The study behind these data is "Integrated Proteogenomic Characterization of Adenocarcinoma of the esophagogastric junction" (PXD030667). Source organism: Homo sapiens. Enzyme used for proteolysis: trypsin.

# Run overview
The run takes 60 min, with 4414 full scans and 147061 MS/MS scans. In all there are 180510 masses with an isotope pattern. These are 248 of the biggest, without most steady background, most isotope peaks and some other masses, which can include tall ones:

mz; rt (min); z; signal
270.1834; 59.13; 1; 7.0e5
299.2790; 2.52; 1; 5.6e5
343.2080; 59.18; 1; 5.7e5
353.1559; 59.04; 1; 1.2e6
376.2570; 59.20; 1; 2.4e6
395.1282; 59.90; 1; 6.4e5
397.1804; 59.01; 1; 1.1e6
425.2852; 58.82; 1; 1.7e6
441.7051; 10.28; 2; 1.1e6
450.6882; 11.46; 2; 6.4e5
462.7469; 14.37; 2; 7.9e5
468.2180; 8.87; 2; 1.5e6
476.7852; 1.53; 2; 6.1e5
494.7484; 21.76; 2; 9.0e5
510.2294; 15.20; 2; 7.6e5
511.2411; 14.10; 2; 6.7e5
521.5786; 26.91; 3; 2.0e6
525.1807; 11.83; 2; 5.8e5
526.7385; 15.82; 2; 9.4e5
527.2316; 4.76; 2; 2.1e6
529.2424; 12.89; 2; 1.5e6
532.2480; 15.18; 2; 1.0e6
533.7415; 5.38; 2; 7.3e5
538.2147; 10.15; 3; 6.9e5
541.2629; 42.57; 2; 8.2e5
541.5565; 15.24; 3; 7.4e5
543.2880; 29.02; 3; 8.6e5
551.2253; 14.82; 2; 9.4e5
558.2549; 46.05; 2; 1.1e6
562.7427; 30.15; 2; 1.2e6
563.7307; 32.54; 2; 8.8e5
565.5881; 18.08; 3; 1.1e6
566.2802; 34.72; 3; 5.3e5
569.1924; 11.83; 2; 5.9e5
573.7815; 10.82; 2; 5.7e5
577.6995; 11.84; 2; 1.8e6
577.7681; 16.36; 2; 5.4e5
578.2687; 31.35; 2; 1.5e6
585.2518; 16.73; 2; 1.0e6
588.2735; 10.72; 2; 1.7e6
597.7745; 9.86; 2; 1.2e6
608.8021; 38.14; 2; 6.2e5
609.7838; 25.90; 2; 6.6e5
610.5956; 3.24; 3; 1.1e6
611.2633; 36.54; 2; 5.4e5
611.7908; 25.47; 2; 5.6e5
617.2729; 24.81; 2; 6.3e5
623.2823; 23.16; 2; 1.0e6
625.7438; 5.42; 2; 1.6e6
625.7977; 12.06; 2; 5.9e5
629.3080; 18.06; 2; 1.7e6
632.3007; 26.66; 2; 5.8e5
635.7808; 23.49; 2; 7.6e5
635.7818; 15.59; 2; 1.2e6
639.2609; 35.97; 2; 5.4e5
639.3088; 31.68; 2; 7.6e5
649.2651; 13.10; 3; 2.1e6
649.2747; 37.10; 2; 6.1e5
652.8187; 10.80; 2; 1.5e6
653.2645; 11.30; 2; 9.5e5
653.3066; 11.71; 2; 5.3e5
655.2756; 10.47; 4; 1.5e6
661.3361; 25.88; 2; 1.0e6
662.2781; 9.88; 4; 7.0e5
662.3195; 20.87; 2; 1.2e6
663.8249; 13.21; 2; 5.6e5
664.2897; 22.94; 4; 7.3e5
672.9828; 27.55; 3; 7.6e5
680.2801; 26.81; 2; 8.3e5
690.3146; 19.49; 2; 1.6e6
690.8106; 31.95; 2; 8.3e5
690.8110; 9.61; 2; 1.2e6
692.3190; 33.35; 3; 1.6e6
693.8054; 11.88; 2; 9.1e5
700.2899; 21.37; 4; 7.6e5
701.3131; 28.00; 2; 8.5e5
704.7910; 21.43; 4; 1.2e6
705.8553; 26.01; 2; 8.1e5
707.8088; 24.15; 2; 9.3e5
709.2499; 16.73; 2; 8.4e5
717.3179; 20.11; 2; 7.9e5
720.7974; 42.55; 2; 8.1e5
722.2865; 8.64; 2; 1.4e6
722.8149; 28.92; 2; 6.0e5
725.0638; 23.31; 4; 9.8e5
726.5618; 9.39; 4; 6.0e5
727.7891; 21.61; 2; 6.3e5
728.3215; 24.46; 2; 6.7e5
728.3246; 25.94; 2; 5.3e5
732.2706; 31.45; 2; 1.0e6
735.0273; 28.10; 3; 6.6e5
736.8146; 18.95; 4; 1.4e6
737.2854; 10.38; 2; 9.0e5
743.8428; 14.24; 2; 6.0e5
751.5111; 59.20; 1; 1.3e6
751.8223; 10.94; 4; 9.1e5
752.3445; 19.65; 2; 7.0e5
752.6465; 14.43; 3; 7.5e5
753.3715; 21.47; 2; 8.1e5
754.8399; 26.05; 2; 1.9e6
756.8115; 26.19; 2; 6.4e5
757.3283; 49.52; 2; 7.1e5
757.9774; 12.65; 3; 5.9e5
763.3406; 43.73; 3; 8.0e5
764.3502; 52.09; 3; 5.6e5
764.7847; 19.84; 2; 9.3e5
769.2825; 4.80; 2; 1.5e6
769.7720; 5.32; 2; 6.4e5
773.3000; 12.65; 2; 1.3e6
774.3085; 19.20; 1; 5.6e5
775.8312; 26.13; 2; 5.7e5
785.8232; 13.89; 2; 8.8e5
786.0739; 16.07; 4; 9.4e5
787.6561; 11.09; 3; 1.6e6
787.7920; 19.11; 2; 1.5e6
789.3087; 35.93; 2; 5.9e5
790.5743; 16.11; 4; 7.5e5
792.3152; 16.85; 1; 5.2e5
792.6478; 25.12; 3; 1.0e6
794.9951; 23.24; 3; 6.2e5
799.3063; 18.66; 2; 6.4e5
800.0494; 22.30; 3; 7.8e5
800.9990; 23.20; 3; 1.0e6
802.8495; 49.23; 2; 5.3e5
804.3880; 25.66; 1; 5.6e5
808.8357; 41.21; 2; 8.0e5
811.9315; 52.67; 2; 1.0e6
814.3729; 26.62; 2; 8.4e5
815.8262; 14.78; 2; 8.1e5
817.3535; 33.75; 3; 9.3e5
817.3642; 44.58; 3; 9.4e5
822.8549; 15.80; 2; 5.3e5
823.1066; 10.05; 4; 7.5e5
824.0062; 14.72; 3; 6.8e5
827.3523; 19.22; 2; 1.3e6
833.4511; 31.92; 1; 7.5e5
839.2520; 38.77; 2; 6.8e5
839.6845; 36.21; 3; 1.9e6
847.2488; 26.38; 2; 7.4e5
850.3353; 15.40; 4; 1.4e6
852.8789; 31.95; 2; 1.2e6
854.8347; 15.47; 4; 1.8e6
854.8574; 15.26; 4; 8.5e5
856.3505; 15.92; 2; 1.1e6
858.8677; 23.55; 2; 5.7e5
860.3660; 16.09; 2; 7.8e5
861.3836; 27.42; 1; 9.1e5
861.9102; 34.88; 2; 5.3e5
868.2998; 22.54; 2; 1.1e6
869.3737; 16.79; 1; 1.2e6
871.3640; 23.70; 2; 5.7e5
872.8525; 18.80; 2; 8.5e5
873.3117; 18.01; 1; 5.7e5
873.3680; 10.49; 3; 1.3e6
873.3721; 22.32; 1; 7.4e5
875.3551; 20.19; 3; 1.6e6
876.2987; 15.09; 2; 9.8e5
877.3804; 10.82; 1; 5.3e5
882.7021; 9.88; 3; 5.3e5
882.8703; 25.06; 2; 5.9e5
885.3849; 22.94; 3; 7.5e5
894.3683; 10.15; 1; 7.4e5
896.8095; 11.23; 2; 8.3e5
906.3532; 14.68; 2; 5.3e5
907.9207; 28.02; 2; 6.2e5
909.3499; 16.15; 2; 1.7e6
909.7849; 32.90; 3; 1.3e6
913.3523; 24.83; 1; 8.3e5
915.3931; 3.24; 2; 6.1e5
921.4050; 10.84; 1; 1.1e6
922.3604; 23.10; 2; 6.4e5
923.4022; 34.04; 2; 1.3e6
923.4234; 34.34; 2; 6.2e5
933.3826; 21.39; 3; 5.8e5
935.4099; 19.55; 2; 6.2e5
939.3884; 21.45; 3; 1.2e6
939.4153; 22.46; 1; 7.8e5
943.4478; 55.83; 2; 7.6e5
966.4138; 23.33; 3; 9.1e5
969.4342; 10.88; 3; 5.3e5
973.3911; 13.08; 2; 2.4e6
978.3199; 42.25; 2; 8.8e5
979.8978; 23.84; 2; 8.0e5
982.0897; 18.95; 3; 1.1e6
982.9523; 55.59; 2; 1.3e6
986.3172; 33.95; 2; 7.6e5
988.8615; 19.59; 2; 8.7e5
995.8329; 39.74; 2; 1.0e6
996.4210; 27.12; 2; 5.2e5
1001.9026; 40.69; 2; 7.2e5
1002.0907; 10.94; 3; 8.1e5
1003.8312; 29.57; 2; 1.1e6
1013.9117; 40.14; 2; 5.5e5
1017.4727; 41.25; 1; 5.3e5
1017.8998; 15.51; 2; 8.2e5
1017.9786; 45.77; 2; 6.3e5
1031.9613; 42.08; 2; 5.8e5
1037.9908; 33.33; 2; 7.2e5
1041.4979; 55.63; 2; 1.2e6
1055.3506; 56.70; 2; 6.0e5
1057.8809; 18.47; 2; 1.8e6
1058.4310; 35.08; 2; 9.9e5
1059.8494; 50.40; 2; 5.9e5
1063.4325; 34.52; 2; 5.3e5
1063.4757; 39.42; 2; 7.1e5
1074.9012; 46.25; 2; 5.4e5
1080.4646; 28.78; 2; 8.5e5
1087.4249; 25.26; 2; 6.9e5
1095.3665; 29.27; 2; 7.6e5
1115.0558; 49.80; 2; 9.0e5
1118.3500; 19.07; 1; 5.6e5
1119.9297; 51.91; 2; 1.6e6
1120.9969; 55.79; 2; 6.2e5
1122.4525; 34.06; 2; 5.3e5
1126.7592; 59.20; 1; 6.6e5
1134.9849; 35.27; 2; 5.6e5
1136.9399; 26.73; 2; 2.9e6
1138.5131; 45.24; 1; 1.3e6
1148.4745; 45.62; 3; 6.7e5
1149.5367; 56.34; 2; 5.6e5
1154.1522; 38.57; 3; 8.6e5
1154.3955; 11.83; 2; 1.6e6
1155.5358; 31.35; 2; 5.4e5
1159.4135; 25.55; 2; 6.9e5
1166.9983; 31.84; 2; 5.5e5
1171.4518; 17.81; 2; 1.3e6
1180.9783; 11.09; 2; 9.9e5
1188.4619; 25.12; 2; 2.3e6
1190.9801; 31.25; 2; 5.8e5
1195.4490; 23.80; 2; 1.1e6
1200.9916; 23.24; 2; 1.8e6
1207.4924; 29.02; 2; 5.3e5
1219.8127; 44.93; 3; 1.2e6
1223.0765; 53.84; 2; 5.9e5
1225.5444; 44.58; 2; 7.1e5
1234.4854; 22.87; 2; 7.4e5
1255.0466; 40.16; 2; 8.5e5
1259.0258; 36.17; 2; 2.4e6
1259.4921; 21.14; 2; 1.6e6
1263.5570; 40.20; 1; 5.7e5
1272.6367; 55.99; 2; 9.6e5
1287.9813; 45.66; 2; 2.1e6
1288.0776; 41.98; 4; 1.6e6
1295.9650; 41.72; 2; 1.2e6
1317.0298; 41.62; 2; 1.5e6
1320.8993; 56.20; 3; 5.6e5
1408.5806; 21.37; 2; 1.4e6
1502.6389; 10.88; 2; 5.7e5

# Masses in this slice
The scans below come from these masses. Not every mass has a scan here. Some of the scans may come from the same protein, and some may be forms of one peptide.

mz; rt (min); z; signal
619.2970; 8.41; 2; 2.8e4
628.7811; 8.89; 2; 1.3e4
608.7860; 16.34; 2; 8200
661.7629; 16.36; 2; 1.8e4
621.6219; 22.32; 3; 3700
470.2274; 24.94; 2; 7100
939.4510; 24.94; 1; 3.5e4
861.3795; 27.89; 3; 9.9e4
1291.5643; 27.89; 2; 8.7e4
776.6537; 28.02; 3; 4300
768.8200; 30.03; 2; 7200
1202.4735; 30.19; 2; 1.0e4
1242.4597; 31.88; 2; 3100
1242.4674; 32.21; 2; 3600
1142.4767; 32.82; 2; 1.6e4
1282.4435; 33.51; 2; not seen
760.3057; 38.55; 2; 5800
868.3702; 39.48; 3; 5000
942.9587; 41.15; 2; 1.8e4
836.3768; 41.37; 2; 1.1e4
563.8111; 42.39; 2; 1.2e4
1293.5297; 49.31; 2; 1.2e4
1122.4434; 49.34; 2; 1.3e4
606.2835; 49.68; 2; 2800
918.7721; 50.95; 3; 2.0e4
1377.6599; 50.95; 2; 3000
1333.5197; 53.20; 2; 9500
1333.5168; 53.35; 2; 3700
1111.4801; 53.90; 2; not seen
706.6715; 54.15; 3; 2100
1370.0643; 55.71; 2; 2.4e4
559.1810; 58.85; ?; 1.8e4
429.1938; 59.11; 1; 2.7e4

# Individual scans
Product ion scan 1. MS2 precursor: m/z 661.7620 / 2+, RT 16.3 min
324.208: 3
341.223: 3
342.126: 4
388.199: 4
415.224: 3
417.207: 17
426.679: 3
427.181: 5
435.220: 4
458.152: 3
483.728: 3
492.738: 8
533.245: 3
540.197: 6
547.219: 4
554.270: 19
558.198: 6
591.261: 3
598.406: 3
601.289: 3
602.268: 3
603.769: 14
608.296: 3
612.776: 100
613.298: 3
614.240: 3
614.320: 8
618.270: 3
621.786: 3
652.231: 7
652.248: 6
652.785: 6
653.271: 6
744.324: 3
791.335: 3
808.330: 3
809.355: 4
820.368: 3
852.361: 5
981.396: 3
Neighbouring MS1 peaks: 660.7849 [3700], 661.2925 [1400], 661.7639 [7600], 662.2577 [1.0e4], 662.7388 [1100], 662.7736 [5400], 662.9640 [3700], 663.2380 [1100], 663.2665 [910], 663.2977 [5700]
Fragment matches: y4 (458.152); y6 +HG (652.248); y8 +SL (852.361); y8^2 (426.679); y9 +E (981.396); b3 +(-17.03)-QET (342.126); b5 +ES (558.198); b7 +LH (808.330); y5-H3PO4 (417.207); y6-H3PO4 (554.270); y10-H3PO4^2 (492.738); b5-H2O (540.197); b6-H2O (653.271); precursor-H3PO4^2 (612.776)
Rank 1: (-17.03)-QETESLHGS(+79.97)SGK
Conf.: tentative, 55%
Runners-up: (-17.03)-QETESLHGSS(+79.97)GK, tentative, 45%
Protein: Exocyst complex component 1 (EXOC1, Q9NV70)

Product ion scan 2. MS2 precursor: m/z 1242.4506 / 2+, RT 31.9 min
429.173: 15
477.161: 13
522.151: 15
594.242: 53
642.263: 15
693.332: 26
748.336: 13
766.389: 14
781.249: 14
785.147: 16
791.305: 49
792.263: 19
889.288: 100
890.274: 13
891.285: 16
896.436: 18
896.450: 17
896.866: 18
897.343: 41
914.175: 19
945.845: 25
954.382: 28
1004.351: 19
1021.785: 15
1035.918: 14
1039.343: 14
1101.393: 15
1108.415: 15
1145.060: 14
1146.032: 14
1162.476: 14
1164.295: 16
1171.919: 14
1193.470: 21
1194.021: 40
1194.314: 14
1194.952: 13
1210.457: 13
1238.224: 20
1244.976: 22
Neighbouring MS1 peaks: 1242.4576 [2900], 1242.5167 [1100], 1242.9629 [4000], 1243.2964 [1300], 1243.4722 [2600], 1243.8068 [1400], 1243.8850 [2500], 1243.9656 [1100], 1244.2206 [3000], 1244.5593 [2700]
Fragment matches: y7 (889.288); y18^2 (945.845); b5 (594.242); y7-H3PO4 (791.305); y18-H3PO4^2 (896.866); y19-H3PO4^2 (954.382); y20-H3PO4^2 (1035.918); precursor-H3PO4^2 (1193.470)
Rank 1: SEVYDPSDPTGSDSSAPGS(+79.97)S(+79.97)PER
Conf.: tentative, 60%
Runners-up: other, tentative, 40%
Protein: PHD and RING finger domain-containing protein 1 (PHRF1, Q9P1Y6), if the peptide is right

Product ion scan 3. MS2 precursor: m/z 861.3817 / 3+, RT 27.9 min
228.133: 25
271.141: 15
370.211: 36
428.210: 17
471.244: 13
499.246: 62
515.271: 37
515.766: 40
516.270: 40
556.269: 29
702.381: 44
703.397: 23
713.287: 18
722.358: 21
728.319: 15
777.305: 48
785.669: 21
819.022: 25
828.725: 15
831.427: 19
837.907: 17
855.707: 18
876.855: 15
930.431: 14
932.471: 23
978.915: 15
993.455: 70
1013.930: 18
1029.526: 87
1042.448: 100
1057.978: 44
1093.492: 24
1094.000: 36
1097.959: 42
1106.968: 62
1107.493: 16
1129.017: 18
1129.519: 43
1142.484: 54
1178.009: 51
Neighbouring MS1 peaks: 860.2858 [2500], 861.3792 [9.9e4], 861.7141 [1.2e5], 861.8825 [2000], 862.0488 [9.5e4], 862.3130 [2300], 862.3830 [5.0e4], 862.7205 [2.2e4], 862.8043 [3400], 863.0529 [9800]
Fragment matches: y7 (702.381); y8 +E (831.427); y9 +T (932.471); y10 +P (1029.526); y10^2 (515.271); y13^2 +REE (722.358); y18^2 (1013.930); y19^2 +G (1042.448); y20^2 +E (1106.968); y21^2 +A (1142.484); y22^2 +A (1178.009); y22^3 (785.669); b3 +GAV (228.133); b5 +AA (370.211); b6 +E (499.246); b7 +G (556.269); b15^2 (777.305); y19-H3PO4^2 (993.455); y20-H3PO4^2 (1057.978); y20-H2O^2 (1097.959); y21-H3PO4^2 (1093.492); y22-H3PO4^2 (1129.017); b15-H3PO4^2 (728.319); precursor-H3PO4^3 (828.725); precursor-NH3^3 (855.707); y21-H3PO4^2 M+1 (1094.000); y22-H3PO4^2 M+1 (1129.519)
Rank 1: GAVAAEGAS(+79.97)DTEREEPTESQGLAAR
Conf.: leaning, 70%
Runners-up: GAVAAEGASDT(+79.97)EREEPTESQGLAAR, doubtful, 15%
Protein: PHD and RING finger domain-containing protein 1 (PHRF1, Q9P1Y6)

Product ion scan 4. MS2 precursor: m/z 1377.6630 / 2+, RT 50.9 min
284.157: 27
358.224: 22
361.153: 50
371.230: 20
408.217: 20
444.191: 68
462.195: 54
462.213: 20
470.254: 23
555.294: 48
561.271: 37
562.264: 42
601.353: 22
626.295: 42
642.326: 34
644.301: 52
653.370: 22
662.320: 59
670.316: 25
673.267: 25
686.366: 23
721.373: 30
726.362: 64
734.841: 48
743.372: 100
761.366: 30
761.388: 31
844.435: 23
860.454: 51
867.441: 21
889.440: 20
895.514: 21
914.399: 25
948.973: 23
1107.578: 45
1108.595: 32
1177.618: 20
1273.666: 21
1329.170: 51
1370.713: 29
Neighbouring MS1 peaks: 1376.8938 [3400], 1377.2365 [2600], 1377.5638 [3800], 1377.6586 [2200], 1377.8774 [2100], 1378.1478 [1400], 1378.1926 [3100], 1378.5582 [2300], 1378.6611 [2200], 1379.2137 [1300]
Fragment matches: y5 (555.294); y8 +VLQ (895.514); y10 +PD (1107.578); y13^2 +PPS(+79.97) (734.841); b4 (462.195); b5 +V (561.271); b6 +T (662.320); b7 +V (761.388); b8 +V (860.454); y12-H3PO4 (1273.666); y13-H3PO4 (1370.713); y14-H3PO4^2 (721.373); y14-H2O^2 (761.366); b3-H2O (284.157); b4-H2O (444.191); b6-H2O (644.301); b7-H2O (743.372); int VTC(+57.02) (361.153)
Rank 1: TVTC(+57.02)VTVVEPEAPPS(+79.97)PDVLQAATHR
Conf.: fairly confident, 90%
Protein: PHD and RING finger domain-containing protein 1 (PHRF1, Q9P1Y6)

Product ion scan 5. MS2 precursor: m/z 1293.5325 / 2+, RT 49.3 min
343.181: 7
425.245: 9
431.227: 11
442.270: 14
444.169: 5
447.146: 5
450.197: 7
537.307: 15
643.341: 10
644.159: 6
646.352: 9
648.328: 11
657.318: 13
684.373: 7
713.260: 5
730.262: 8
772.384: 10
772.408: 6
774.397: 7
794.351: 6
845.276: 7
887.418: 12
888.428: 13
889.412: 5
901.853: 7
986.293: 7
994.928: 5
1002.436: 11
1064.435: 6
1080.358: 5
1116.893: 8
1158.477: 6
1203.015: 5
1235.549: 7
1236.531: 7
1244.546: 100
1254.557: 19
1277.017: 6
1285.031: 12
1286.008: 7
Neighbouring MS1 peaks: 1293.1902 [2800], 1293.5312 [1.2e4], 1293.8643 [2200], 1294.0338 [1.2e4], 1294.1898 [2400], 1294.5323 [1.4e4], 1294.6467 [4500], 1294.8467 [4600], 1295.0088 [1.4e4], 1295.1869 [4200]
Fragment matches: y4 (442.270); y6 +SN (643.341); y7 +E (772.384); y8 +D (887.418); y9 +D (1002.436); y4-NH3 (425.245); precursor-H3PO4^2 (1244.546); precursor-NH3^2 (1285.031); int QAED (444.169); y8 M+1 (888.428)
Rank 1: (-17.03)-QFSIQAEDERES(+79.97)TDDESNPLGR
Conf.: tentative, 45%
Runners-up: (-17.03)-QFSIQAEDEREST(+79.97)DDESNPLGR, doubtful, 25%; (-17.03)-QFS(+79.97)IQAEDERESTDDESNPLGR, doubtful, 20%
Protein: E3 ubiquitin-protein ligase TRIP12 (TRIP12, Q14669)

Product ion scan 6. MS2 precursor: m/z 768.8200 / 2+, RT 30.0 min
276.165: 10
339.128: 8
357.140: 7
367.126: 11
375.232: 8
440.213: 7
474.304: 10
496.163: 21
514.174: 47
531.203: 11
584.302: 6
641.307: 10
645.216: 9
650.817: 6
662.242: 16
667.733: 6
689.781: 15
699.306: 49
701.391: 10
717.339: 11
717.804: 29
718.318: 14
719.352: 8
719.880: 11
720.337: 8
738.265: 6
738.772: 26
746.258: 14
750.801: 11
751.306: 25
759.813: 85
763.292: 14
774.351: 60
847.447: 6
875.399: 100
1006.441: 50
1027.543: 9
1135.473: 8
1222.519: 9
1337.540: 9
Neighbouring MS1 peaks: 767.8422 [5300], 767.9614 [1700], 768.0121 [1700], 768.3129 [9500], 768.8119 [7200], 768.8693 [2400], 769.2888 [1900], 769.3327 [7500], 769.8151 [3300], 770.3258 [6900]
Fragment matches: y2 +TR (276.165); y3 +V (375.232); y4 +V (474.304); y5 +Y(+79.97) (717.339); y6 +G (774.351); y7 +T (875.399); y8 +M (1006.441); y9 +E (1135.473); y10 +S (1222.519); y11 +D (1337.540); b5 (531.203); b6 +M (662.242); b7 +T (763.292); b5-NH3 (514.174); b6-NH3 (645.216); b7-NH3 (746.258); precursor-H2O^2 (759.813)
Rank 1: QADSEMTGY(+79.97)VVTR
Conf.: confident, 99%
Protein: Mitogen-activated protein kinase 12 (MAPK12, P53778)

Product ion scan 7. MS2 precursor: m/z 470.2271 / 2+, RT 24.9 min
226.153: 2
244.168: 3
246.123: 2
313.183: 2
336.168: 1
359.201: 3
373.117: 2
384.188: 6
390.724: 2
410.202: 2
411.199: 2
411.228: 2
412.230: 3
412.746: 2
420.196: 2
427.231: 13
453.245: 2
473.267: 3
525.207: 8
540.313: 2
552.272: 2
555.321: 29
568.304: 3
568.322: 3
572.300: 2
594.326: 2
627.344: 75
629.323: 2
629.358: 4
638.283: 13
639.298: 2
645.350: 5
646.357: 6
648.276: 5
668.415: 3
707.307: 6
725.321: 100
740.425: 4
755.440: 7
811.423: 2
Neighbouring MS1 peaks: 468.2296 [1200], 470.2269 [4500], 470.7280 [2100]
Fragment matches: y2 +PK (244.168); y4 +NS(+79.97) (525.207); y5 +I (638.283); y6 +S (725.321); y2-H2O (226.153); y3-H3PO4 (313.183); y4-H3PO4 (427.231); y5-H3PO4 (540.313); y6-H3PO4 (627.344); y6-H2O (707.307); y7-H3PO4 (740.425); y7-NH3^2 (411.199)
Rank 1: TISINS(+79.97)PK
Conf.: confident, 99%
Protein: PHD and RING finger domain-containing protein 1 (PHRF1, Q9P1Y6)

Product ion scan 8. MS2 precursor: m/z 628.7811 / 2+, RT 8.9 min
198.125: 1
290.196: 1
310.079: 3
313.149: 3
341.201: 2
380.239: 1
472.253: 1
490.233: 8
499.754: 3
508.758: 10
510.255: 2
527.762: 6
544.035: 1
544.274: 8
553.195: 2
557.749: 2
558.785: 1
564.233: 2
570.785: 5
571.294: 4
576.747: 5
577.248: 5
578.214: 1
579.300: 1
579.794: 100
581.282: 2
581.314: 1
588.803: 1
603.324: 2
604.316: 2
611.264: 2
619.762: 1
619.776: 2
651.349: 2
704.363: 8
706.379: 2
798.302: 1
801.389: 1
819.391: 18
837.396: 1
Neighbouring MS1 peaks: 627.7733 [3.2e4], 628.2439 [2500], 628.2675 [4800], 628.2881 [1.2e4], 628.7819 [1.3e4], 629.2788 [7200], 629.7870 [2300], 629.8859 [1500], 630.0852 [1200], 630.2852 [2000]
Fragment matches: y4 (490.233); y5 +I (603.324); y6 +T (704.363); y7 +D (819.391); y9^2 +S(+79.97)K (557.749); b3 +AAS(+79.97) (310.079); b5 +KD (553.195); y7-H2O (801.389); y9-H3PO4^2 (508.758); y10-H3PO4^2 (544.274); precursor-H3PO4^2 (579.794); precursor-H2O^2 (619.776)
Rank 1: AAS(+79.97)KDTISNNR
Conf.: confident, 99%
Protein: E3 ubiquitin-protein ligase TRIP12 (TRIP12, Q14669)

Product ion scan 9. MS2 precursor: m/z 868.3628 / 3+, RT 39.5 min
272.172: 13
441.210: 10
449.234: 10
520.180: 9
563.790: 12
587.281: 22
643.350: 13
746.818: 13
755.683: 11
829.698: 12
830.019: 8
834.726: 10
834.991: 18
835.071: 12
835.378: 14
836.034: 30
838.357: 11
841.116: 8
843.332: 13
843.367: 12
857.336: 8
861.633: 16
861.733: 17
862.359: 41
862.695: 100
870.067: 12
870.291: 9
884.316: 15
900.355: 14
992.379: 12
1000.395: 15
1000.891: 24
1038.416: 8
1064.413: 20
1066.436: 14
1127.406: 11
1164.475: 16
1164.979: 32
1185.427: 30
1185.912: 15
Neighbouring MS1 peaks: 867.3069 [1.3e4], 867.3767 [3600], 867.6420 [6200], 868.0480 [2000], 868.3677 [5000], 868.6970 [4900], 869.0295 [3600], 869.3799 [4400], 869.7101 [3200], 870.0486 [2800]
Fragment matches: y6 (643.350); y15^2 (900.355); y17^2 +AE (1000.395); y20^2 +SIQ (1164.475); b5-NH3 (587.281); precursor-H2O^3 (862.359); precursor-NH3^3 (862.695); y17^2 M+1 (1000.891); y20^2 M+1 (1164.979)
Rank 1: QFSIQAEDERES(+79.97)TDDESNPLGR
Conf.: doubtful, 35%
Runners-up: QFSIQAEDEREST(+79.97)DDESNPLGR, doubtful, 20%; other, tentative, 45%
Protein: E3 ubiquitin-protein ligase TRIP12 (TRIP12, Q14669), if the peptide is right

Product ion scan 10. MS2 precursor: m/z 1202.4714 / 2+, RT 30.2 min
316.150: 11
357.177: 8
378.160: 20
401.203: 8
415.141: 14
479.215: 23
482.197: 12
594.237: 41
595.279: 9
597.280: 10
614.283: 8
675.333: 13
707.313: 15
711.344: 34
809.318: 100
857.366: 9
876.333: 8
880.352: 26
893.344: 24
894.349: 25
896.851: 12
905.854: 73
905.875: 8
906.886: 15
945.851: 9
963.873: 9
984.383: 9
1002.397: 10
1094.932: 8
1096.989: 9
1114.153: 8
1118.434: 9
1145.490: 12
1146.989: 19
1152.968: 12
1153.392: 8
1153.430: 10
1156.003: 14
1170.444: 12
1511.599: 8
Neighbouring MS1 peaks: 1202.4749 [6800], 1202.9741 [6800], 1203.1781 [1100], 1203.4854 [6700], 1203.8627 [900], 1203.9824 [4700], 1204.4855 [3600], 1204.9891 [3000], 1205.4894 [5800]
Fragment matches: y7 (809.318); y8 +A (880.352); y15 (1511.599); y18^2 +PSD (905.854); b3 +SEV (316.150); b4 +Y (479.215); b5 +D (594.237); b8 +PSD (893.344); y6-H3PO4 (614.283); y7-H3PO4 (711.344); y15-H3PO4^2 (707.313); y18-H2O^2 (896.851); b8 M+1 (894.349)
Rank 1: SEVYDPSDPTGSDSSAPGSS(+79.97)PER
Conf.: leaning, 70%
Runners-up: SEVYDPSDPTGSDSSAPGS(+79.97)SPER, doubtful, 20%
Protein: PHD and RING finger domain-containing protein 1 (PHRF1, Q9P1Y6)

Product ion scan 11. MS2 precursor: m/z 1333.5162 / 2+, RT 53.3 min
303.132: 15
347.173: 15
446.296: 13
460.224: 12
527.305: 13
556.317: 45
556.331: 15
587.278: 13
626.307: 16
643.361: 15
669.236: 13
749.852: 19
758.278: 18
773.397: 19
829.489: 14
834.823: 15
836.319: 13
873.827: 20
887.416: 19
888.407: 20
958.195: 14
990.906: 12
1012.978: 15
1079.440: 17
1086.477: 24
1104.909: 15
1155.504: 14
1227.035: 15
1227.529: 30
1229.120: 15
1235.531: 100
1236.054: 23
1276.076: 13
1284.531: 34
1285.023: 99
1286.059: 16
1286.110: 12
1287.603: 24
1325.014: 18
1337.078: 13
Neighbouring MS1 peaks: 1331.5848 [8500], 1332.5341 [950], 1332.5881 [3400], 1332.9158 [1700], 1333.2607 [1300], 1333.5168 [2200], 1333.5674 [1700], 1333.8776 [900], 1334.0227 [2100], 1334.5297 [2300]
Fragment matches: y5 (556.317); y6 +S (643.361); y8 +DE (887.416); y10-NH3 (1086.477); precursor-H3PO4^2 (1284.531); precursor-NH3^2 (1325.014); precursor-H3PO4^2 M+1 (1285.023)
Rank 1: (-17.03)-QFS(+79.97)IQAEDERES(+79.97)TDDESNPLGR
Conf.: doubtful, 20%
Runners-up: (-17.03)-QFSIQAEDERES(+79.97)T(+79.97)DDESNPLGR, doubtful, 20%; (-17.03)-QFS(+79.97)IQAEDEREST(+79.97)DDESNPLGR, doubtful, 10%; other, tentative, 50%
Protein: E3 ubiquitin-protein ligase TRIP12 (TRIP12, Q14669), if the peptide is right

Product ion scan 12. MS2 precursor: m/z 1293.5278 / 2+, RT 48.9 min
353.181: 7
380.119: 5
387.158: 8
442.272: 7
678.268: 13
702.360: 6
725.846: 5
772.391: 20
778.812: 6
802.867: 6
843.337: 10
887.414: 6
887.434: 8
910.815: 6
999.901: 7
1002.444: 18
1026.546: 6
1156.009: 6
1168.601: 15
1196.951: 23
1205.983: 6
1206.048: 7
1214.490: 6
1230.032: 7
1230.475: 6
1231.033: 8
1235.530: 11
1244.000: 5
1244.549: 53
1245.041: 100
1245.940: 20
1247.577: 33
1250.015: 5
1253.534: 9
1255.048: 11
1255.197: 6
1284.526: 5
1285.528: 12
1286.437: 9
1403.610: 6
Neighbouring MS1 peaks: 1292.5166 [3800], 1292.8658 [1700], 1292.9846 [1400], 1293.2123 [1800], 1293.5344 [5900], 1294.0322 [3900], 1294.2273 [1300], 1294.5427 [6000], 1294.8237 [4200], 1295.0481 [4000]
Fragment matches: y4 (442.272); y7 +ESN (772.391); y8 +D (887.414); y9 +D (1002.444); b12 (1403.610); precursor-H3PO4^2 (1244.549); precursor-H2O^2 (1284.526); precursor-H3PO4^2 M+1 (1245.041)
Rank 1: (-17.03)-QFSIQAEDEREST(+79.97)DDESNPLGR
Conf.: doubtful, 35%
Runners-up: (-17.03)-QFS(+79.97)IQAEDERESTDDESNPLGR, doubtful, 20%; (-17.03)-QFSIQAEDERES(+79.97)TDDESNPLGR, doubtful, 5%; other, tentative, 40%
Protein: E3 ubiquitin-protein ligase TRIP12 (TRIP12, Q14669), if the peptide is right

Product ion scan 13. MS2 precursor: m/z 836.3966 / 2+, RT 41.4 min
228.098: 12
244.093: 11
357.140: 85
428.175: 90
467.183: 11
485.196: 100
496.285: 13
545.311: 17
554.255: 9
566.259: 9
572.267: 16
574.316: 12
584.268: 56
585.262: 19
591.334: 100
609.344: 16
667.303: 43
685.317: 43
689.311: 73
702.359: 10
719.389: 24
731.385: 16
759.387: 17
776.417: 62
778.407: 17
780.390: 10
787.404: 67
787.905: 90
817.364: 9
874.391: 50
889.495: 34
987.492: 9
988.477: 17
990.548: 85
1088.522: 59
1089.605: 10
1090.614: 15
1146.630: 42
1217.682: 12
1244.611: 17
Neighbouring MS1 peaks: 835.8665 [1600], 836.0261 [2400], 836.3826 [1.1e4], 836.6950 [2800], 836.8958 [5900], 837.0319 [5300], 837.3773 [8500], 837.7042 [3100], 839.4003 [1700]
Fragment matches: y5 (689.311); y6 +Q (817.364); y7 +G (874.391); y8 +L (987.492); y9 +T (1088.522); y11 +GV (1244.611); b3 +(+42.01)-AGG (228.098); b4 +E (357.140); b5 +A (428.175); b6 +G (485.196); b7 +V (584.268); b8 +T (685.317); y5-H3PO4 (591.334); y6-H3PO4 (719.389); y7-H3PO4 (776.417); y8-H3PO4 (889.495); y9-H3PO4 (990.548); y10-H3PO4 (1089.605); y10-H3PO4^2 (545.311); y11-H3PO4 (1146.630); y12-H3PO4 (1217.682); y12-H3PO4^2 (609.344); b6-H2O (467.183); b7-H2O (566.259); b8-H2O (667.303); b9-H2O (780.390); precursor-H3PO4^2 (787.404); int GGE (244.093); precursor-H3PO4^2 M+1 (787.905)
Rank 1: (+42.01)-AGGEAGVTLGQPHLS(+79.97)R
Conf.: confident, 99%
Protein: Eukaryotic translation initiation factor 2 subunit 3B (EIF2S3B, Q2VIR3) (or a close relative)

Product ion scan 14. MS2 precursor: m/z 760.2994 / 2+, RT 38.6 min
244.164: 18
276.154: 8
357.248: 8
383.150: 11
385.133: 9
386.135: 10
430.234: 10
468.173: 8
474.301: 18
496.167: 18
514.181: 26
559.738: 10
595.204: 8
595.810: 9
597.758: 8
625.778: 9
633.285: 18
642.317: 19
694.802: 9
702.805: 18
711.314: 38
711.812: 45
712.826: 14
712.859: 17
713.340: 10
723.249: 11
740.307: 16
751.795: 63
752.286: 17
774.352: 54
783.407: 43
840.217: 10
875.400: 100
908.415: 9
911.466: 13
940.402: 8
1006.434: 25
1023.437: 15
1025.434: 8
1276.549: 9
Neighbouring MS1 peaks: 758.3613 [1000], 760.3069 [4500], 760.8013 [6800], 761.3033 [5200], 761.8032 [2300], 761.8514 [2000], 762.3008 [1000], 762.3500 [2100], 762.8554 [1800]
Compared with scan 6, this peptide measures about 17.04 Da lighter. The peaks in common include scan 6's y4, y6, y7 and y8.
Fragment matches: y4 (474.301); y6 +GY(+79.97) (774.352); y7 +T (875.400); y8 +M (1006.434); b4 (385.133); b5 +E (514.181); y9-NH3^2 (559.738); b5-H2O (496.167); precursor-H3PO4^2 (711.314); precursor-NH3^2 (751.795); precursor-H3PO4^2 M+1 (711.812)
Rank 1: (-17.03)-QADSEMTGY(+79.97)VVTR
Conf.: fairly confident, 90%
Protein: Mitogen-activated protein kinase 12 (MAPK12, P53778)

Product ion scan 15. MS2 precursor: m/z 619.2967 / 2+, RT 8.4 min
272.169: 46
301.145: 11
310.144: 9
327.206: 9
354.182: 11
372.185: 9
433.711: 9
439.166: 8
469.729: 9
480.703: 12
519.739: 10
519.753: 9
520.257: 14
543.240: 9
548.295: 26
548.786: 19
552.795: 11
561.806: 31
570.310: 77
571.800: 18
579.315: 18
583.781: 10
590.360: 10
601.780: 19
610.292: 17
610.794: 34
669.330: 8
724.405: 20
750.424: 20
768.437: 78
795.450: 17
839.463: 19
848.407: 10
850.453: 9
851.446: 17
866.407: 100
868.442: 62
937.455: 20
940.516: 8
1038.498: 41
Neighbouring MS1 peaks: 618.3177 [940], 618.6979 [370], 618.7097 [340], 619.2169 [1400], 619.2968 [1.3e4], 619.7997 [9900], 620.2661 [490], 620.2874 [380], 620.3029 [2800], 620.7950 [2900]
Fragment matches: y2 +PR (272.169); y3 +S(+79.97) (439.166); y7 (866.407); y7^2 (433.711); y8 +A (937.455); y9 +T (1038.498); y9^2 (519.753); y10^2 +Q (583.781); b3 +AQT (301.145); b4 +A (372.185); y7-H3PO4 (768.437); y7-H2O (848.407); y8-H3PO4 (839.463); y9-H3PO4 (940.516); b4-H2O (354.182); b9-H3PO4 (868.442); precursor-H3PO4^2 (570.310); precursor-H2O^2 (610.292); precursor-NH3^2 (610.794)
Rank 1: AQTAPTKTS(+79.97)PR
Conf.: confident, 98%
Protein: E3 ubiquitin-protein ligase TRIP12 (TRIP12, Q14669)

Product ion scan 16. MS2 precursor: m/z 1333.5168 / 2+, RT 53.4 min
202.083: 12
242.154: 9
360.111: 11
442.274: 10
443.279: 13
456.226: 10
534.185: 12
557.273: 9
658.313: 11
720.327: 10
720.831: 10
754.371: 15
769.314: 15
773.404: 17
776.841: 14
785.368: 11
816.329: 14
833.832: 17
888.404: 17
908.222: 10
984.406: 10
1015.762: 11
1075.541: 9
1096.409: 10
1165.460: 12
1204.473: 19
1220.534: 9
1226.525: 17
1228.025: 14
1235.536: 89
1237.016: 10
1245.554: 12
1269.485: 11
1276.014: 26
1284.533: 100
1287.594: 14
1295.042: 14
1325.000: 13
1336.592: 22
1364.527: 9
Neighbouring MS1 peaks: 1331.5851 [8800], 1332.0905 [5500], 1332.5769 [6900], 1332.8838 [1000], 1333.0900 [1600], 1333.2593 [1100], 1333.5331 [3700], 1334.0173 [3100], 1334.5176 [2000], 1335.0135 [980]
Fragment matches: y4 (442.274); y20^2 (1204.473); b6 (658.313); y7-H3PO4 (754.371); y10-H3PO4 (1165.460); y13-H3PO4^2 (769.314); y14-H3PO4^2 (833.832); y21-NH3^2 (1269.485); precursor-H3PO4^2 (1284.533); precursor-NH3^2 (1325.000)
Rank 1: (-17.03)-QFSIQAEDEREST(+79.97)DDES(+79.97)NPLGR
Conf.: tentative, 45%
Runners-up: (-17.03)-QFSIQAEDERES(+79.97)TDDES(+79.97)NPLGR, doubtful, 35%; other, doubtful, 20%
Protein: E3 ubiquitin-protein ligase TRIP12 (TRIP12, Q14669)

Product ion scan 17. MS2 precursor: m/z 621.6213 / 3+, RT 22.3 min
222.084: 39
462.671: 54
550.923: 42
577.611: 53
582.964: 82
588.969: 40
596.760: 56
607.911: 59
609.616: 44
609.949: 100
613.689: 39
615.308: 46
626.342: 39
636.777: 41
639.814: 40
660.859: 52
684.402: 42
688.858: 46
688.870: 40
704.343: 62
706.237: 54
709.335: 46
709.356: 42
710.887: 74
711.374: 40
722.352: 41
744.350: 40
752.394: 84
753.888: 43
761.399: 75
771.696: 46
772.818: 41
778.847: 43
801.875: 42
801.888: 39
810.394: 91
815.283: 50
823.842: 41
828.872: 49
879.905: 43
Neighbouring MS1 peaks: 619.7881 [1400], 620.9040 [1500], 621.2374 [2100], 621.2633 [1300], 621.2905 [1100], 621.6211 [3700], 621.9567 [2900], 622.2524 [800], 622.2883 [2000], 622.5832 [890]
Fragment matches: y6 (684.402); y10^2 (615.308); y12^2 +ST (709.356); y14^2 +TT (810.394); b7 (815.283); y13-H3PO4^2 (710.887); y14-H3PO4^2 (761.399); y14-NH3^2 (801.875); precursor-H3PO4^3 (588.969)
Rank 1: DQTTSTT(+79.97)HINHISTVK
Conf.: doubtful, 35%
Runners-up: DQTTS(+79.97)TTHINHISTVK, doubtful, 25%; DQTTSTTHINHIS(+79.97)TVK, doubtful, 10%; DQTTST(+79.97)THINHISTVK, doubtful, 10%; other, doubtful, 20%
Protein: Protein FAM171B (FAM171B, Q6P995), if the peptide is right

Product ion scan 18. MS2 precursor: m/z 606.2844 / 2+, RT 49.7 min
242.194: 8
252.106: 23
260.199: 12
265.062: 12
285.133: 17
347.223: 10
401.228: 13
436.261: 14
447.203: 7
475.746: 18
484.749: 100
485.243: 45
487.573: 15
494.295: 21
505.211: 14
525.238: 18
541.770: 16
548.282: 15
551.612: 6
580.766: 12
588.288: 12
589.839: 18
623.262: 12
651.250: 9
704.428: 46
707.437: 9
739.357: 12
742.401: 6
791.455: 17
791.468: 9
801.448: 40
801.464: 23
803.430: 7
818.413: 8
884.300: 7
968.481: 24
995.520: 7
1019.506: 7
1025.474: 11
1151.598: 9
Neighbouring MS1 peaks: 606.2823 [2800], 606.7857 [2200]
Fragment matches: y2 +IK (260.199); y3 +S (347.223); y4 +F (494.295); y6 +PL (704.428); y8 +PS(+79.97) (968.481); y8^2 (484.749); y9^2 +N (541.770); y8-H2O^2 (475.746)
Rank 1: ENPS(+79.97)PLFSIK
Conf.: confident, 99%
Protein: PHD and RING finger domain-containing protein 1 (PHRF1, Q9P1Y6)

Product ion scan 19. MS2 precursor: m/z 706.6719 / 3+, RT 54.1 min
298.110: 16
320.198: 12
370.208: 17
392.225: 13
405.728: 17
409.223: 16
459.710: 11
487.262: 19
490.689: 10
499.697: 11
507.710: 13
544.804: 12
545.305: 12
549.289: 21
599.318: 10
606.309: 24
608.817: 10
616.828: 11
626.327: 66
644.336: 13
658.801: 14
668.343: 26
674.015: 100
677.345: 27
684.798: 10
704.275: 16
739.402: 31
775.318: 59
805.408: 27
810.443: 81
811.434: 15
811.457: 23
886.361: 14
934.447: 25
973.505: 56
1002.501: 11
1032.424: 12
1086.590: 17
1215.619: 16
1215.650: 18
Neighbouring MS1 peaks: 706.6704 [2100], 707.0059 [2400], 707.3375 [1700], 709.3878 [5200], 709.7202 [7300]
Fragment matches: y3 +PHR (409.223); y6 +GAS(+79.97) (704.275); y7 +A (775.318); y9 +EQ (1032.424); b6 (626.327); b7 +L (739.402); b7^2 (370.208); b8 +A (810.443); b8^2 (405.728); b9 +Y (973.505); b9^2 (487.262); b10 +L (1086.590); b11 +E (1215.650); y5-H3PO4 (549.289); y6-H3PO4 (606.309); y7-H3PO4 (677.345); y8-H3PO4 (805.408); y8-NH3 (886.361); y9-H3PO4 (934.447); y9-H2O^2 (507.710); b11-H2O^2 (599.318); precursor-H3PO4^3 (674.015)
Rank 1: GRPDSLLAYLEQAGAS(+79.97)PHR
Conf.: confident, 99%
Protein: Vacuolar protein sorting-associated protein 18 homolog (VPS18, Q9P253)

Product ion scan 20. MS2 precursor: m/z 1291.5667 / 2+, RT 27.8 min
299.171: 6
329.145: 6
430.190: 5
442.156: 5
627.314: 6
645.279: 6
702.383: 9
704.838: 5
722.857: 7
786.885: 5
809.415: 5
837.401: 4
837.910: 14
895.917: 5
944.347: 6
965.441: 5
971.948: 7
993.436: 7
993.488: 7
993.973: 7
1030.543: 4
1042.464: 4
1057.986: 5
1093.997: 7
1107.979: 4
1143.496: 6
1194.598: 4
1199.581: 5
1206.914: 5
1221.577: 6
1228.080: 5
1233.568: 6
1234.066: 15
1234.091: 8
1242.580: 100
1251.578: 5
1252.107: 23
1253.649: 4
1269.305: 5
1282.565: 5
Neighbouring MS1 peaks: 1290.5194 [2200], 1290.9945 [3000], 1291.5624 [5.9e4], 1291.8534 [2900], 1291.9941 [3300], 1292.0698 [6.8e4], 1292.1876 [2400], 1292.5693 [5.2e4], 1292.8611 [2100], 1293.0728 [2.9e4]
Fragment matches: y7 (702.383); y14^2 (786.885); y15^2 +T (837.401); y19^2 (1042.464); b4 (299.171); b8 (627.314); y20-H3PO4^2 (1057.986); precursor-H3PO4^2 (1242.580); precursor-H2O^2 (1282.565); int AAEG (329.145)
Rank 1: GAVAAEGAS(+79.97)DTEREEPTESQGLAAR
Conf.: fairly confident, 85%
Runners-up: other, doubtful, 15%
Protein: PHD and RING finger domain-containing protein 1 (PHRF1, Q9P1Y6)

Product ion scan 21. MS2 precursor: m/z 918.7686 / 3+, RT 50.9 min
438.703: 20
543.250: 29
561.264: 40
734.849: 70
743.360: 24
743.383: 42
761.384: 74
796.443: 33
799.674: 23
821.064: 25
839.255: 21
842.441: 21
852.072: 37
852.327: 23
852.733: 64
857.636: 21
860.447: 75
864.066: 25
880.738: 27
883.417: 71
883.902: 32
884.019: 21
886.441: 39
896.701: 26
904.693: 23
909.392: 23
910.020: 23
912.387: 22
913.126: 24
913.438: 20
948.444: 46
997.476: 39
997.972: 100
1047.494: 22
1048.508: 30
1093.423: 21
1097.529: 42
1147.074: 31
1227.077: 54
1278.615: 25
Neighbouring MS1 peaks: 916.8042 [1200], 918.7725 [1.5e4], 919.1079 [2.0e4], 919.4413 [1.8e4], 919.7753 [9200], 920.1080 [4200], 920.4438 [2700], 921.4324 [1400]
Same neutral mass as scan 4, at another charge and at about the same time. The peaks in common include scan 4's b5, b7, b8 and y13^2.
Fragment matches: y7 (796.443); y13^2 (734.849); y16^2 +PEA (883.417); y18^2 +VE (997.476); y20^2 +TV (1097.529); y21^2 +V (1147.074); y22^2 +C(+57.02) (1227.077); y23^3 +T (852.072); b5 (561.264); b7 +TV (761.384); b8 +V (860.447); b7-H2O (743.383); b8-H2O (842.441)
Rank 1: TVTC(+57.02)VTVVEPEAPPS(+79.97)PDVLQAATHR
Conf.: fairly confident, 85%
Runners-up: other, doubtful, 15%
Protein: PHD and RING finger domain-containing protein 1 (PHRF1, Q9P1Y6)

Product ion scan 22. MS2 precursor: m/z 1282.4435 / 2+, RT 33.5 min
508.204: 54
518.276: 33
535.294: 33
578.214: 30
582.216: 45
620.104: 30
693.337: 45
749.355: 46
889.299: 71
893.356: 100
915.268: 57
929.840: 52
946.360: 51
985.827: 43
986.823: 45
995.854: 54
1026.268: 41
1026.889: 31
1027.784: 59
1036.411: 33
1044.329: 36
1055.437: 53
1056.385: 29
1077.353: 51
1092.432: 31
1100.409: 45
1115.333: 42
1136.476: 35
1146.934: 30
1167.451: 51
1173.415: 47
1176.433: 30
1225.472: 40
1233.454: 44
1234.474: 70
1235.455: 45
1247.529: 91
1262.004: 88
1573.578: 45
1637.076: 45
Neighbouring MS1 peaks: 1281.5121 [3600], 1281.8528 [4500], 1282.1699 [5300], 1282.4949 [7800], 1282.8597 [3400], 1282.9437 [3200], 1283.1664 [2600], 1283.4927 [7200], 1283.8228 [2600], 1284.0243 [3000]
Fragment matches: y7 (889.299); y18^2 (985.827); b8 (893.356); y10-H3PO4 (1036.411); y15-H3PO4 (1573.578); precursor-H3PO4^2 (1233.454)
Rank 1: SEVYDPSDPTGS(+79.97)DSSAPGS(+79.97)S(+79.97)PER
Conf.: doubtful, 35%
Runners-up: SEVYDPSDPT(+79.97)GSDSSAPGS(+79.97)S(+79.97)PER, doubtful, 10%; other, tentative, 55%
Protein: PHD and RING finger domain-containing protein 1 (PHRF1, Q9P1Y6), if the peptide is right

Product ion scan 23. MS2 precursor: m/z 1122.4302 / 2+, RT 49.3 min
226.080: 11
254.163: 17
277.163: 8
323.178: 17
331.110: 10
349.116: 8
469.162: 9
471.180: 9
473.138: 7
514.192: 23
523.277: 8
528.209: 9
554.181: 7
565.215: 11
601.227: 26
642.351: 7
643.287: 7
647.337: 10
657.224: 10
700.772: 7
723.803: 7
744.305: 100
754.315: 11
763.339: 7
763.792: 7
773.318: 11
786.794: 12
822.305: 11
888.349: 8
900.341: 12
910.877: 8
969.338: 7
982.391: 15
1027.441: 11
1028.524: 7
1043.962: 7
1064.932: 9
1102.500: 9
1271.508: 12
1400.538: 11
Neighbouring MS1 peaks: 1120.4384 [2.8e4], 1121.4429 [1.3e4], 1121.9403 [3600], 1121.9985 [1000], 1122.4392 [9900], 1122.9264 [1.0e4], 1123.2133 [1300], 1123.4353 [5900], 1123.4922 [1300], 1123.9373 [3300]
Fragment matches: y4 (514.192); y5 +S (601.227); b2 +RP (254.163); b6 (744.305); b8 +PW (1027.441); b10 +DE (1271.508); b11 +E (1400.538); b11^2 (700.772); b13^2 +DG (786.794); b3-H3PO4 (323.178); int C(+57.02)ST (349.116); int EPWD (528.209)
Rank 1: RPS(+79.97)PPEPWDEEDGASC(+57.02)STF
Conf.: confident, 99%
Protein: PHD and RING finger domain-containing protein 1 (PHRF1, Q9P1Y6)

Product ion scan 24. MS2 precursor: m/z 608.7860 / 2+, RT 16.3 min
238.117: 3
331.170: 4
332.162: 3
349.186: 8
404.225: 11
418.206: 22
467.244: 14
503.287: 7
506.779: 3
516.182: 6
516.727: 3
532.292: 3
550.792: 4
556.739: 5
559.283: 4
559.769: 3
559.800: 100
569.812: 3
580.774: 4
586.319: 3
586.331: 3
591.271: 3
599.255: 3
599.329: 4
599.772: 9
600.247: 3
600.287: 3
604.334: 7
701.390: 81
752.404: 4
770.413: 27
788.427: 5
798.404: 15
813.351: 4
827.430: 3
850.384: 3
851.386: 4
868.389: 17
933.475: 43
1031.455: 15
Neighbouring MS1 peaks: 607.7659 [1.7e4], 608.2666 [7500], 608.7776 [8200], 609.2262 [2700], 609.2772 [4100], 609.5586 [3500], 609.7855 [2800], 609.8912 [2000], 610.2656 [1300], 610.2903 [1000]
Fragment matches: y3 +QTR (404.225); y4 +V (503.287); y5 +T (604.334); y6 +P (701.390); y7 +S(+79.97) (868.389); y8 +Y (1031.455); b3 +GKY (349.186); b4 +S(+79.97) (516.182); b7 +PTV (813.351); y5-H2O (586.331); y7-H3PO4 (770.413); y7-H2O (850.384); y8-H3PO4 (933.475); y8-H3PO4^2 (467.244); b3-NH3 (332.162); b4-H3PO4 (418.206); precursor-H3PO4^2 (559.800)
Rank 1: GKYS(+79.97)PTVQTR
Conf.: confident, 99%
Protein: Periplakin (PPL, O60437)

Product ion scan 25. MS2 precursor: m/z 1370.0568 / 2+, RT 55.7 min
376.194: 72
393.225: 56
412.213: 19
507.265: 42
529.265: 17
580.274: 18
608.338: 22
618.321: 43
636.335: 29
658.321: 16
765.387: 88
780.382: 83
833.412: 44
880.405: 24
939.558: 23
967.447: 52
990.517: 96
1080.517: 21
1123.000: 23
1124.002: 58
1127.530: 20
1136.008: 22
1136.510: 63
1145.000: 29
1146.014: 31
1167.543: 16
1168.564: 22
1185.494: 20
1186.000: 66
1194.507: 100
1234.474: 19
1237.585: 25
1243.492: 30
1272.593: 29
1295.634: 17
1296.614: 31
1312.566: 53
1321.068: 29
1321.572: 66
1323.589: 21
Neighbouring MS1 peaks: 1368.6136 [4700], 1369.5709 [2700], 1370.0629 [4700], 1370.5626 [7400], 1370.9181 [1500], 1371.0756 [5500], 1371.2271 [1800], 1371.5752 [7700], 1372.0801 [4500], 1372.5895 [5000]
Fragment matches: y3 +AFR (393.225); y4 +N (507.265); y6 +C(+57.02)L (780.382); y8 +PI (990.517); y10 +SC(+57.02) (1237.585); b6 (529.265); y3-NH3 (376.194); b7-H2O (658.321); precursor-H3PO4^2 (1321.068); precursor-H3PO4^2 M+1 (1321.572)
Rank 1: LEAAGSFNS(+79.97)DDDAESC(+57.02)PIC(+57.02)LNAFR
Conf.: tentative, 45%
Runners-up: LEAAGSFNSDDDAES(+79.97)C(+57.02)PIC(+57.02)LNAFR, doubtful, 35%; LEAAGS(+79.97)FNSDDDAESC(+57.02)PIC(+57.02)LNAFR, doubtful, 10%
Protein: PHD and RING finger domain-containing protein 1 (PHRF1, Q9P1Y6)

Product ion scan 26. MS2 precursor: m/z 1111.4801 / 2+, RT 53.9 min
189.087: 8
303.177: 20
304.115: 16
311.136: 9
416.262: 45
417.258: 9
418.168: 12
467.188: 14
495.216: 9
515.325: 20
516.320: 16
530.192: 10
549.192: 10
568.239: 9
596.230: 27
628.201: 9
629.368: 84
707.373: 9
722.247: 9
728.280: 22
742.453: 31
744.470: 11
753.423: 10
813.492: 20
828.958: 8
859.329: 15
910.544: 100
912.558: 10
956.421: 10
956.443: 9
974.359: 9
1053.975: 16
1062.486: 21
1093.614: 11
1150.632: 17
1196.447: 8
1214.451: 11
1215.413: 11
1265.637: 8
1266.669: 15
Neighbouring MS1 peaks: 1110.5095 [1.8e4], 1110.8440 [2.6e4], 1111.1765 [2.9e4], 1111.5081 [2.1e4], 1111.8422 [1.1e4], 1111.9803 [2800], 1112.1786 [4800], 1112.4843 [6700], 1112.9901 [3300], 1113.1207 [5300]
Fragment matches: y2 +QR (303.177); y3 +L (416.262); y4 +V (515.325); y5 +N (629.368); y6 +L (742.453); y7 +A (813.492); y8 +P (910.544); y17^2 (956.421); b2 +YF (311.136); b6 (728.280); b7 +M (859.329); b8 +D (974.359); y10-H3PO4 (1093.614); y11-H3PO4 (1150.632); y12-H3PO4 (1265.637); b4-H2O (467.188); b5-H2O (596.230); b11-H3PO4 (1214.451); precursor-H3PO4^2 (1062.486); int SSE (304.115)
Rank 1: YFSSENMDGS(+79.97)NPALNVLQR
Conf.: confident, 99%
Protein: E3 ubiquitin-protein ligase TRIP12 (TRIP12, Q14669)

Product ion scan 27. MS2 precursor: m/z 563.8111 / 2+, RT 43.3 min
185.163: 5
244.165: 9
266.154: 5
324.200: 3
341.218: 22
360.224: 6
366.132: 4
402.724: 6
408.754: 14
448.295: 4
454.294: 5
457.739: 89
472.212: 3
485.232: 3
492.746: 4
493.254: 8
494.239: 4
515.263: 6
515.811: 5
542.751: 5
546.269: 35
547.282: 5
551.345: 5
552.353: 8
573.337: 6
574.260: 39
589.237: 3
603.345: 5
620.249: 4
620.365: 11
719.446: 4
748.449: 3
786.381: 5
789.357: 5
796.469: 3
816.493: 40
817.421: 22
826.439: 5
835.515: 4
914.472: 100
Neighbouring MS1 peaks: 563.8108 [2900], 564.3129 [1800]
Fragment matches: y2 +PK (244.165); y3 +P (341.218); y7 (817.421); y8 +P (914.472); y8^2 (457.739); y7-H3PO4 (719.446); y7-H3PO4^2 (360.224); y8-H3PO4 (816.493); y8-H3PO4^2 (408.754); a2 (185.163); int PVS(+79.97)PL (574.260)
Rank 1: LVPVS(+79.97)PLPPK
Conf.: confident, 99%
Protein: Adenylyltransferase and sulfurtransferase MOCS3 (MOCS3, O95396)

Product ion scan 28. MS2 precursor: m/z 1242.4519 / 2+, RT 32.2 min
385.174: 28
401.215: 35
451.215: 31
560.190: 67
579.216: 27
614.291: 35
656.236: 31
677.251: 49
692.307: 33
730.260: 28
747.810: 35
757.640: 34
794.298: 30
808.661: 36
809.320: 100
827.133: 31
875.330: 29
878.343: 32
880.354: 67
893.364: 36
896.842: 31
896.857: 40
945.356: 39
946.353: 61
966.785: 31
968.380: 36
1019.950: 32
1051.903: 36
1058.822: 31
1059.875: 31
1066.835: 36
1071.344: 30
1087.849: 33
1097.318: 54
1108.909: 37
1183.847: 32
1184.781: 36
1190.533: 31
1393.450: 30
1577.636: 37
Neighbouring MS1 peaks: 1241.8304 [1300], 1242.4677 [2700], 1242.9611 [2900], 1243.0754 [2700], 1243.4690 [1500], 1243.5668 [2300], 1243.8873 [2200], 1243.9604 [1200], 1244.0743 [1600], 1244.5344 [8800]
Fragment matches: y3 +PER (401.215); y7 (809.320); y8 +A (880.354); y13 (1393.450); b8 (893.364); y6-H3PO4 (614.291); y18-H3PO4^2 (896.857); b8-H2O (875.330); b16-H3PO4 (1577.636)
Rank 1: SEVYDPSDPTGS(+79.97)DSSAPGSS(+79.97)PER
Conf.: doubtful, 25%
Runners-up: SEVYDPSDPTGSDS(+79.97)SAPGSS(+79.97)PER, doubtful, 20%; SEVYDPSDPTGSDSS(+79.97)APGSS(+79.97)PER, doubtful, 15%; SEVYDPSDPTGS(+79.97)DSSAPGS(+79.97)SPER, doubtful, 5%; other, doubtful, 35%
Protein: PHD and RING finger domain-containing protein 1 (PHRF1, Q9P1Y6), if the peptide is right

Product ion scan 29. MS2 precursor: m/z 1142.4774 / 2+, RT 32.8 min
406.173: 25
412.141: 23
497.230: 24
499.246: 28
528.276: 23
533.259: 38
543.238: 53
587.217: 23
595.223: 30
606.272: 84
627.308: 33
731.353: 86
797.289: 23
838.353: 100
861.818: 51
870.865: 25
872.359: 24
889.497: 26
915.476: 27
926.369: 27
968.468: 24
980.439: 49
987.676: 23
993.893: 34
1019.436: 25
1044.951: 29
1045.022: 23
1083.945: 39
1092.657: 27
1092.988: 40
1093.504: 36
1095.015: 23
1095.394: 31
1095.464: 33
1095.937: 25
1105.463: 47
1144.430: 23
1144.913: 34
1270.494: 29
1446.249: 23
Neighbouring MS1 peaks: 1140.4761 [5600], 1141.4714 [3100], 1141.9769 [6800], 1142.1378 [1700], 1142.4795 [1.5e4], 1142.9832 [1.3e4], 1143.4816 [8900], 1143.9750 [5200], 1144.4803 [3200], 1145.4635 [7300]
Fragment matches: y5 (533.259); y7 +PT (731.353); b6 (499.246); b8 +GA (627.308); y21-NH3^2 (1105.463); precursor-H3PO4^2 (1093.504)
Rank 1: GAVAAEGAS(+79.97)DTEREEPTESQGL
Conf.: doubtful, 35%
Runners-up: GAVAAEGASDT(+79.97)EREEPTESQGL, doubtful, 15%; other, tentative, 50%
Protein: PHD and RING finger domain-containing protein 1 (PHRF1, Q9P1Y6), if the peptide is right

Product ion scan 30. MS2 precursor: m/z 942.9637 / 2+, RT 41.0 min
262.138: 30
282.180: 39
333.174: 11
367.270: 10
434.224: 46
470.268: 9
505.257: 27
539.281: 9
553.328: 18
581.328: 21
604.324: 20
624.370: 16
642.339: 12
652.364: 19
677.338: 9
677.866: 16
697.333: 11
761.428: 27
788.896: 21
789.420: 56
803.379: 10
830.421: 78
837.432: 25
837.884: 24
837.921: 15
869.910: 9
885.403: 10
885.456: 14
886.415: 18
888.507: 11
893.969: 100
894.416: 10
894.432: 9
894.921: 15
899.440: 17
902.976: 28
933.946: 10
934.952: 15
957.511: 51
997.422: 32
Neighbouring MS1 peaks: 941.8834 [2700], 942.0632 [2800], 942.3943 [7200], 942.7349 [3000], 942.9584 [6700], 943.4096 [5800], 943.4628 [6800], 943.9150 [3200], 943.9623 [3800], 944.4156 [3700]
Fragment matches: y2 +DK (262.138); y3 +A (333.174); y4 +T (434.224); y5 +A (505.257); y6 +V (604.324); y8 +PE (830.421); y9 +S(+79.97) (997.422); y16^2 (837.884); y17^2 +P (886.415); b3 +LPA (282.180); b6 +LGE (581.328); b7 +A (652.364); b8 +H (789.420); b17^2 (869.910); y9-H3PO4 (899.440); y16-H3PO4^2 (788.896); y17-H3PO4^2 (837.432); b10-H3PO4 (957.511); b16-H2O^2 (803.379); a6 (553.328); a7 (624.370); a8 (761.428); precursor-H3PO4^2 (893.969); precursor-H2O^2 (933.946); int PALGEA (539.281)
Rank 1: LPALGEAHVS(+79.97)PEVATADK
Conf.: confident, 99%
Protein: PHD and RING finger domain-containing protein 1 (PHRF1, Q9P1Y6)

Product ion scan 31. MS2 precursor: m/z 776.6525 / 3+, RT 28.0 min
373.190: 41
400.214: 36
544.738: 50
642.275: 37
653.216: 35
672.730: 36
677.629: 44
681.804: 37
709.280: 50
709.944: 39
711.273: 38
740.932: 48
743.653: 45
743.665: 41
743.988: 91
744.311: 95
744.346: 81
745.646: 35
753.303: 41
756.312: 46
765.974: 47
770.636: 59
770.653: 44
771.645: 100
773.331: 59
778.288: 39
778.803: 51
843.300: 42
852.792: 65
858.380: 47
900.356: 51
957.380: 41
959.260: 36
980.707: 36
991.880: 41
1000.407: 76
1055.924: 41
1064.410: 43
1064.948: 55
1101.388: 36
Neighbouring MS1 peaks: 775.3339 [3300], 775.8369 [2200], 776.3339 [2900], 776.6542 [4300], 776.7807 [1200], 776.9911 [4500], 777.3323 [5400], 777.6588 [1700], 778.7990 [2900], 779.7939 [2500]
Fragment matches: no assignments
Rank 1: unknown

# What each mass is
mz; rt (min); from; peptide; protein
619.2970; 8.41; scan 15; AQTAPTKTS(+79.97)PR; TRIP12
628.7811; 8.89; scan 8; AAS(+79.97)KDTISNNR; TRIP12
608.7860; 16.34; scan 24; GKYS(+79.97)PTVQTR; PPL
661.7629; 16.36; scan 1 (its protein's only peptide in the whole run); (-17.03)-QETESLHGS(+79.97)SGK (site uncertain); EXOC1 (rests on one peptide)
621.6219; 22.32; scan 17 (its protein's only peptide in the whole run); DQTTSTT(+79.97)HINHISTVK (only a guess); FAM171B, if the peptide is right (rests on one peptide)
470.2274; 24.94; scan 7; TISINS(+79.97)PK; PHRF1
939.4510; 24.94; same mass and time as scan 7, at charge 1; TISINS(+79.97)PK; PHRF1
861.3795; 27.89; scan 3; GAVAAEGAS(+79.97)DTEREEPTESQGLAAR (site uncertain); PHRF1
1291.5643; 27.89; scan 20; GAVAAEGAS(+79.97)DTEREEPTESQGLAAR; PHRF1
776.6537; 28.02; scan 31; unknown; -
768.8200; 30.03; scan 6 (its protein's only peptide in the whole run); QADSEMTGY(+79.97)VVTR; MAPK12 (rests on one peptide)
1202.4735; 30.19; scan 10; SEVYDPSDPTGSDSSAPGSS(+79.97)PER (site uncertain); PHRF1
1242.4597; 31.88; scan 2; SEVYDPSDPTGSDSSAPGS(+79.97)S(+79.97)PER (uncertain); PHRF1, if the peptide is right
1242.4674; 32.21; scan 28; SEVYDPSDPTGS(+79.97)DSSAPGSS(+79.97)PER (only a guess); PHRF1, if the peptide is right
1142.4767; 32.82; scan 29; GAVAAEGAS(+79.97)DTEREEPTESQGL (only a guess); PHRF1, if the peptide is right
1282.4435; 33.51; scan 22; SEVYDPSDPTGS(+79.97)DSSAPGS(+79.97)S(+79.97)PER (only a guess); PHRF1, if the peptide is right
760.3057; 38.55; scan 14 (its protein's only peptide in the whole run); (-17.03)-QADSEMTGY(+79.97)VVTR; MAPK12 (rests on one peptide)
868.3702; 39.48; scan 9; QFSIQAEDERES(+79.97)TDDESNPLGR (only a guess); TRIP12, if the peptide is right
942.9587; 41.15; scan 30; LPALGEAHVS(+79.97)PEVATADK; PHRF1
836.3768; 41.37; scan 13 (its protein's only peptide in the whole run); (+42.01)-AGGEAGVTLGQPHLS(+79.97)R; EIF2S3B (or a close relative) (rests on one peptide)
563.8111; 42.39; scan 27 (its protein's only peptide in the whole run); LVPVS(+79.97)PLPPK; MOCS3 (rests on one peptide)
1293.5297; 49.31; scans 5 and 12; (-17.03)-QFSIQAEDERES(+79.97)TDDESNPLGR (site uncertain); TRIP12
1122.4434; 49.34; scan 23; RPS(+79.97)PPEPWDEEDGASC(+57.02)STF; PHRF1
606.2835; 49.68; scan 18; ENPS(+79.97)PLFSIK; PHRF1
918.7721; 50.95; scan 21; TVTC(+57.02)VTVVEPEAPPS(+79.97)PDVLQAATHR; PHRF1
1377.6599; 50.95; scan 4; TVTC(+57.02)VTVVEPEAPPS(+79.97)PDVLQAATHR; PHRF1
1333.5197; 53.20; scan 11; (-17.03)-QFS(+79.97)IQAEDERES(+79.97)TDDESNPLGR (only a guess); TRIP12, if the peptide is right
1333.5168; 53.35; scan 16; (-17.03)-QFSIQAEDEREST(+79.97)DDES(+79.97)NPLGR (site uncertain); TRIP12
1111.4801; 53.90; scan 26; YFSSENMDGS(+79.97)NPALNVLQR; TRIP12
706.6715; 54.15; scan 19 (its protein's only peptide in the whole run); GRPDSLLAYLEQAGAS(+79.97)PHR; VPS18 (rests on one peptide)
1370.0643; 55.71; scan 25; LEAAGSFNS(+79.97)DDDAESC(+57.02)PIC(+57.02)LNAFR (site uncertain); PHRF1
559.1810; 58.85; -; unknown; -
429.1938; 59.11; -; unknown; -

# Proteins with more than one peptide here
- Scans 3, 4, 7, 10, 18, 20, 21, 23, 25 and 30: 8 peptides of PHD and RING finger domain-containing protein 1 (PHRF1, Q9P1Y6). These scans cover residues 93-116, 811-820, 827-849, 862-869, 907-931, 934-952, 959-983 and 1220-1237 of its 1649 residues. Scans 2, 22, 28 and 29 may belong here too.
- Scans 5, 8, 15, 16 and 26: 4 peptides of E3 ubiquitin-protein ligase TRIP12 (TRIP12, Q14669). These scans cover residues 1076-1086, 1104-1122, 1365-1386 and 1419-1429 of its 1992 residues. Scans 9, 11 and 12 may belong here too.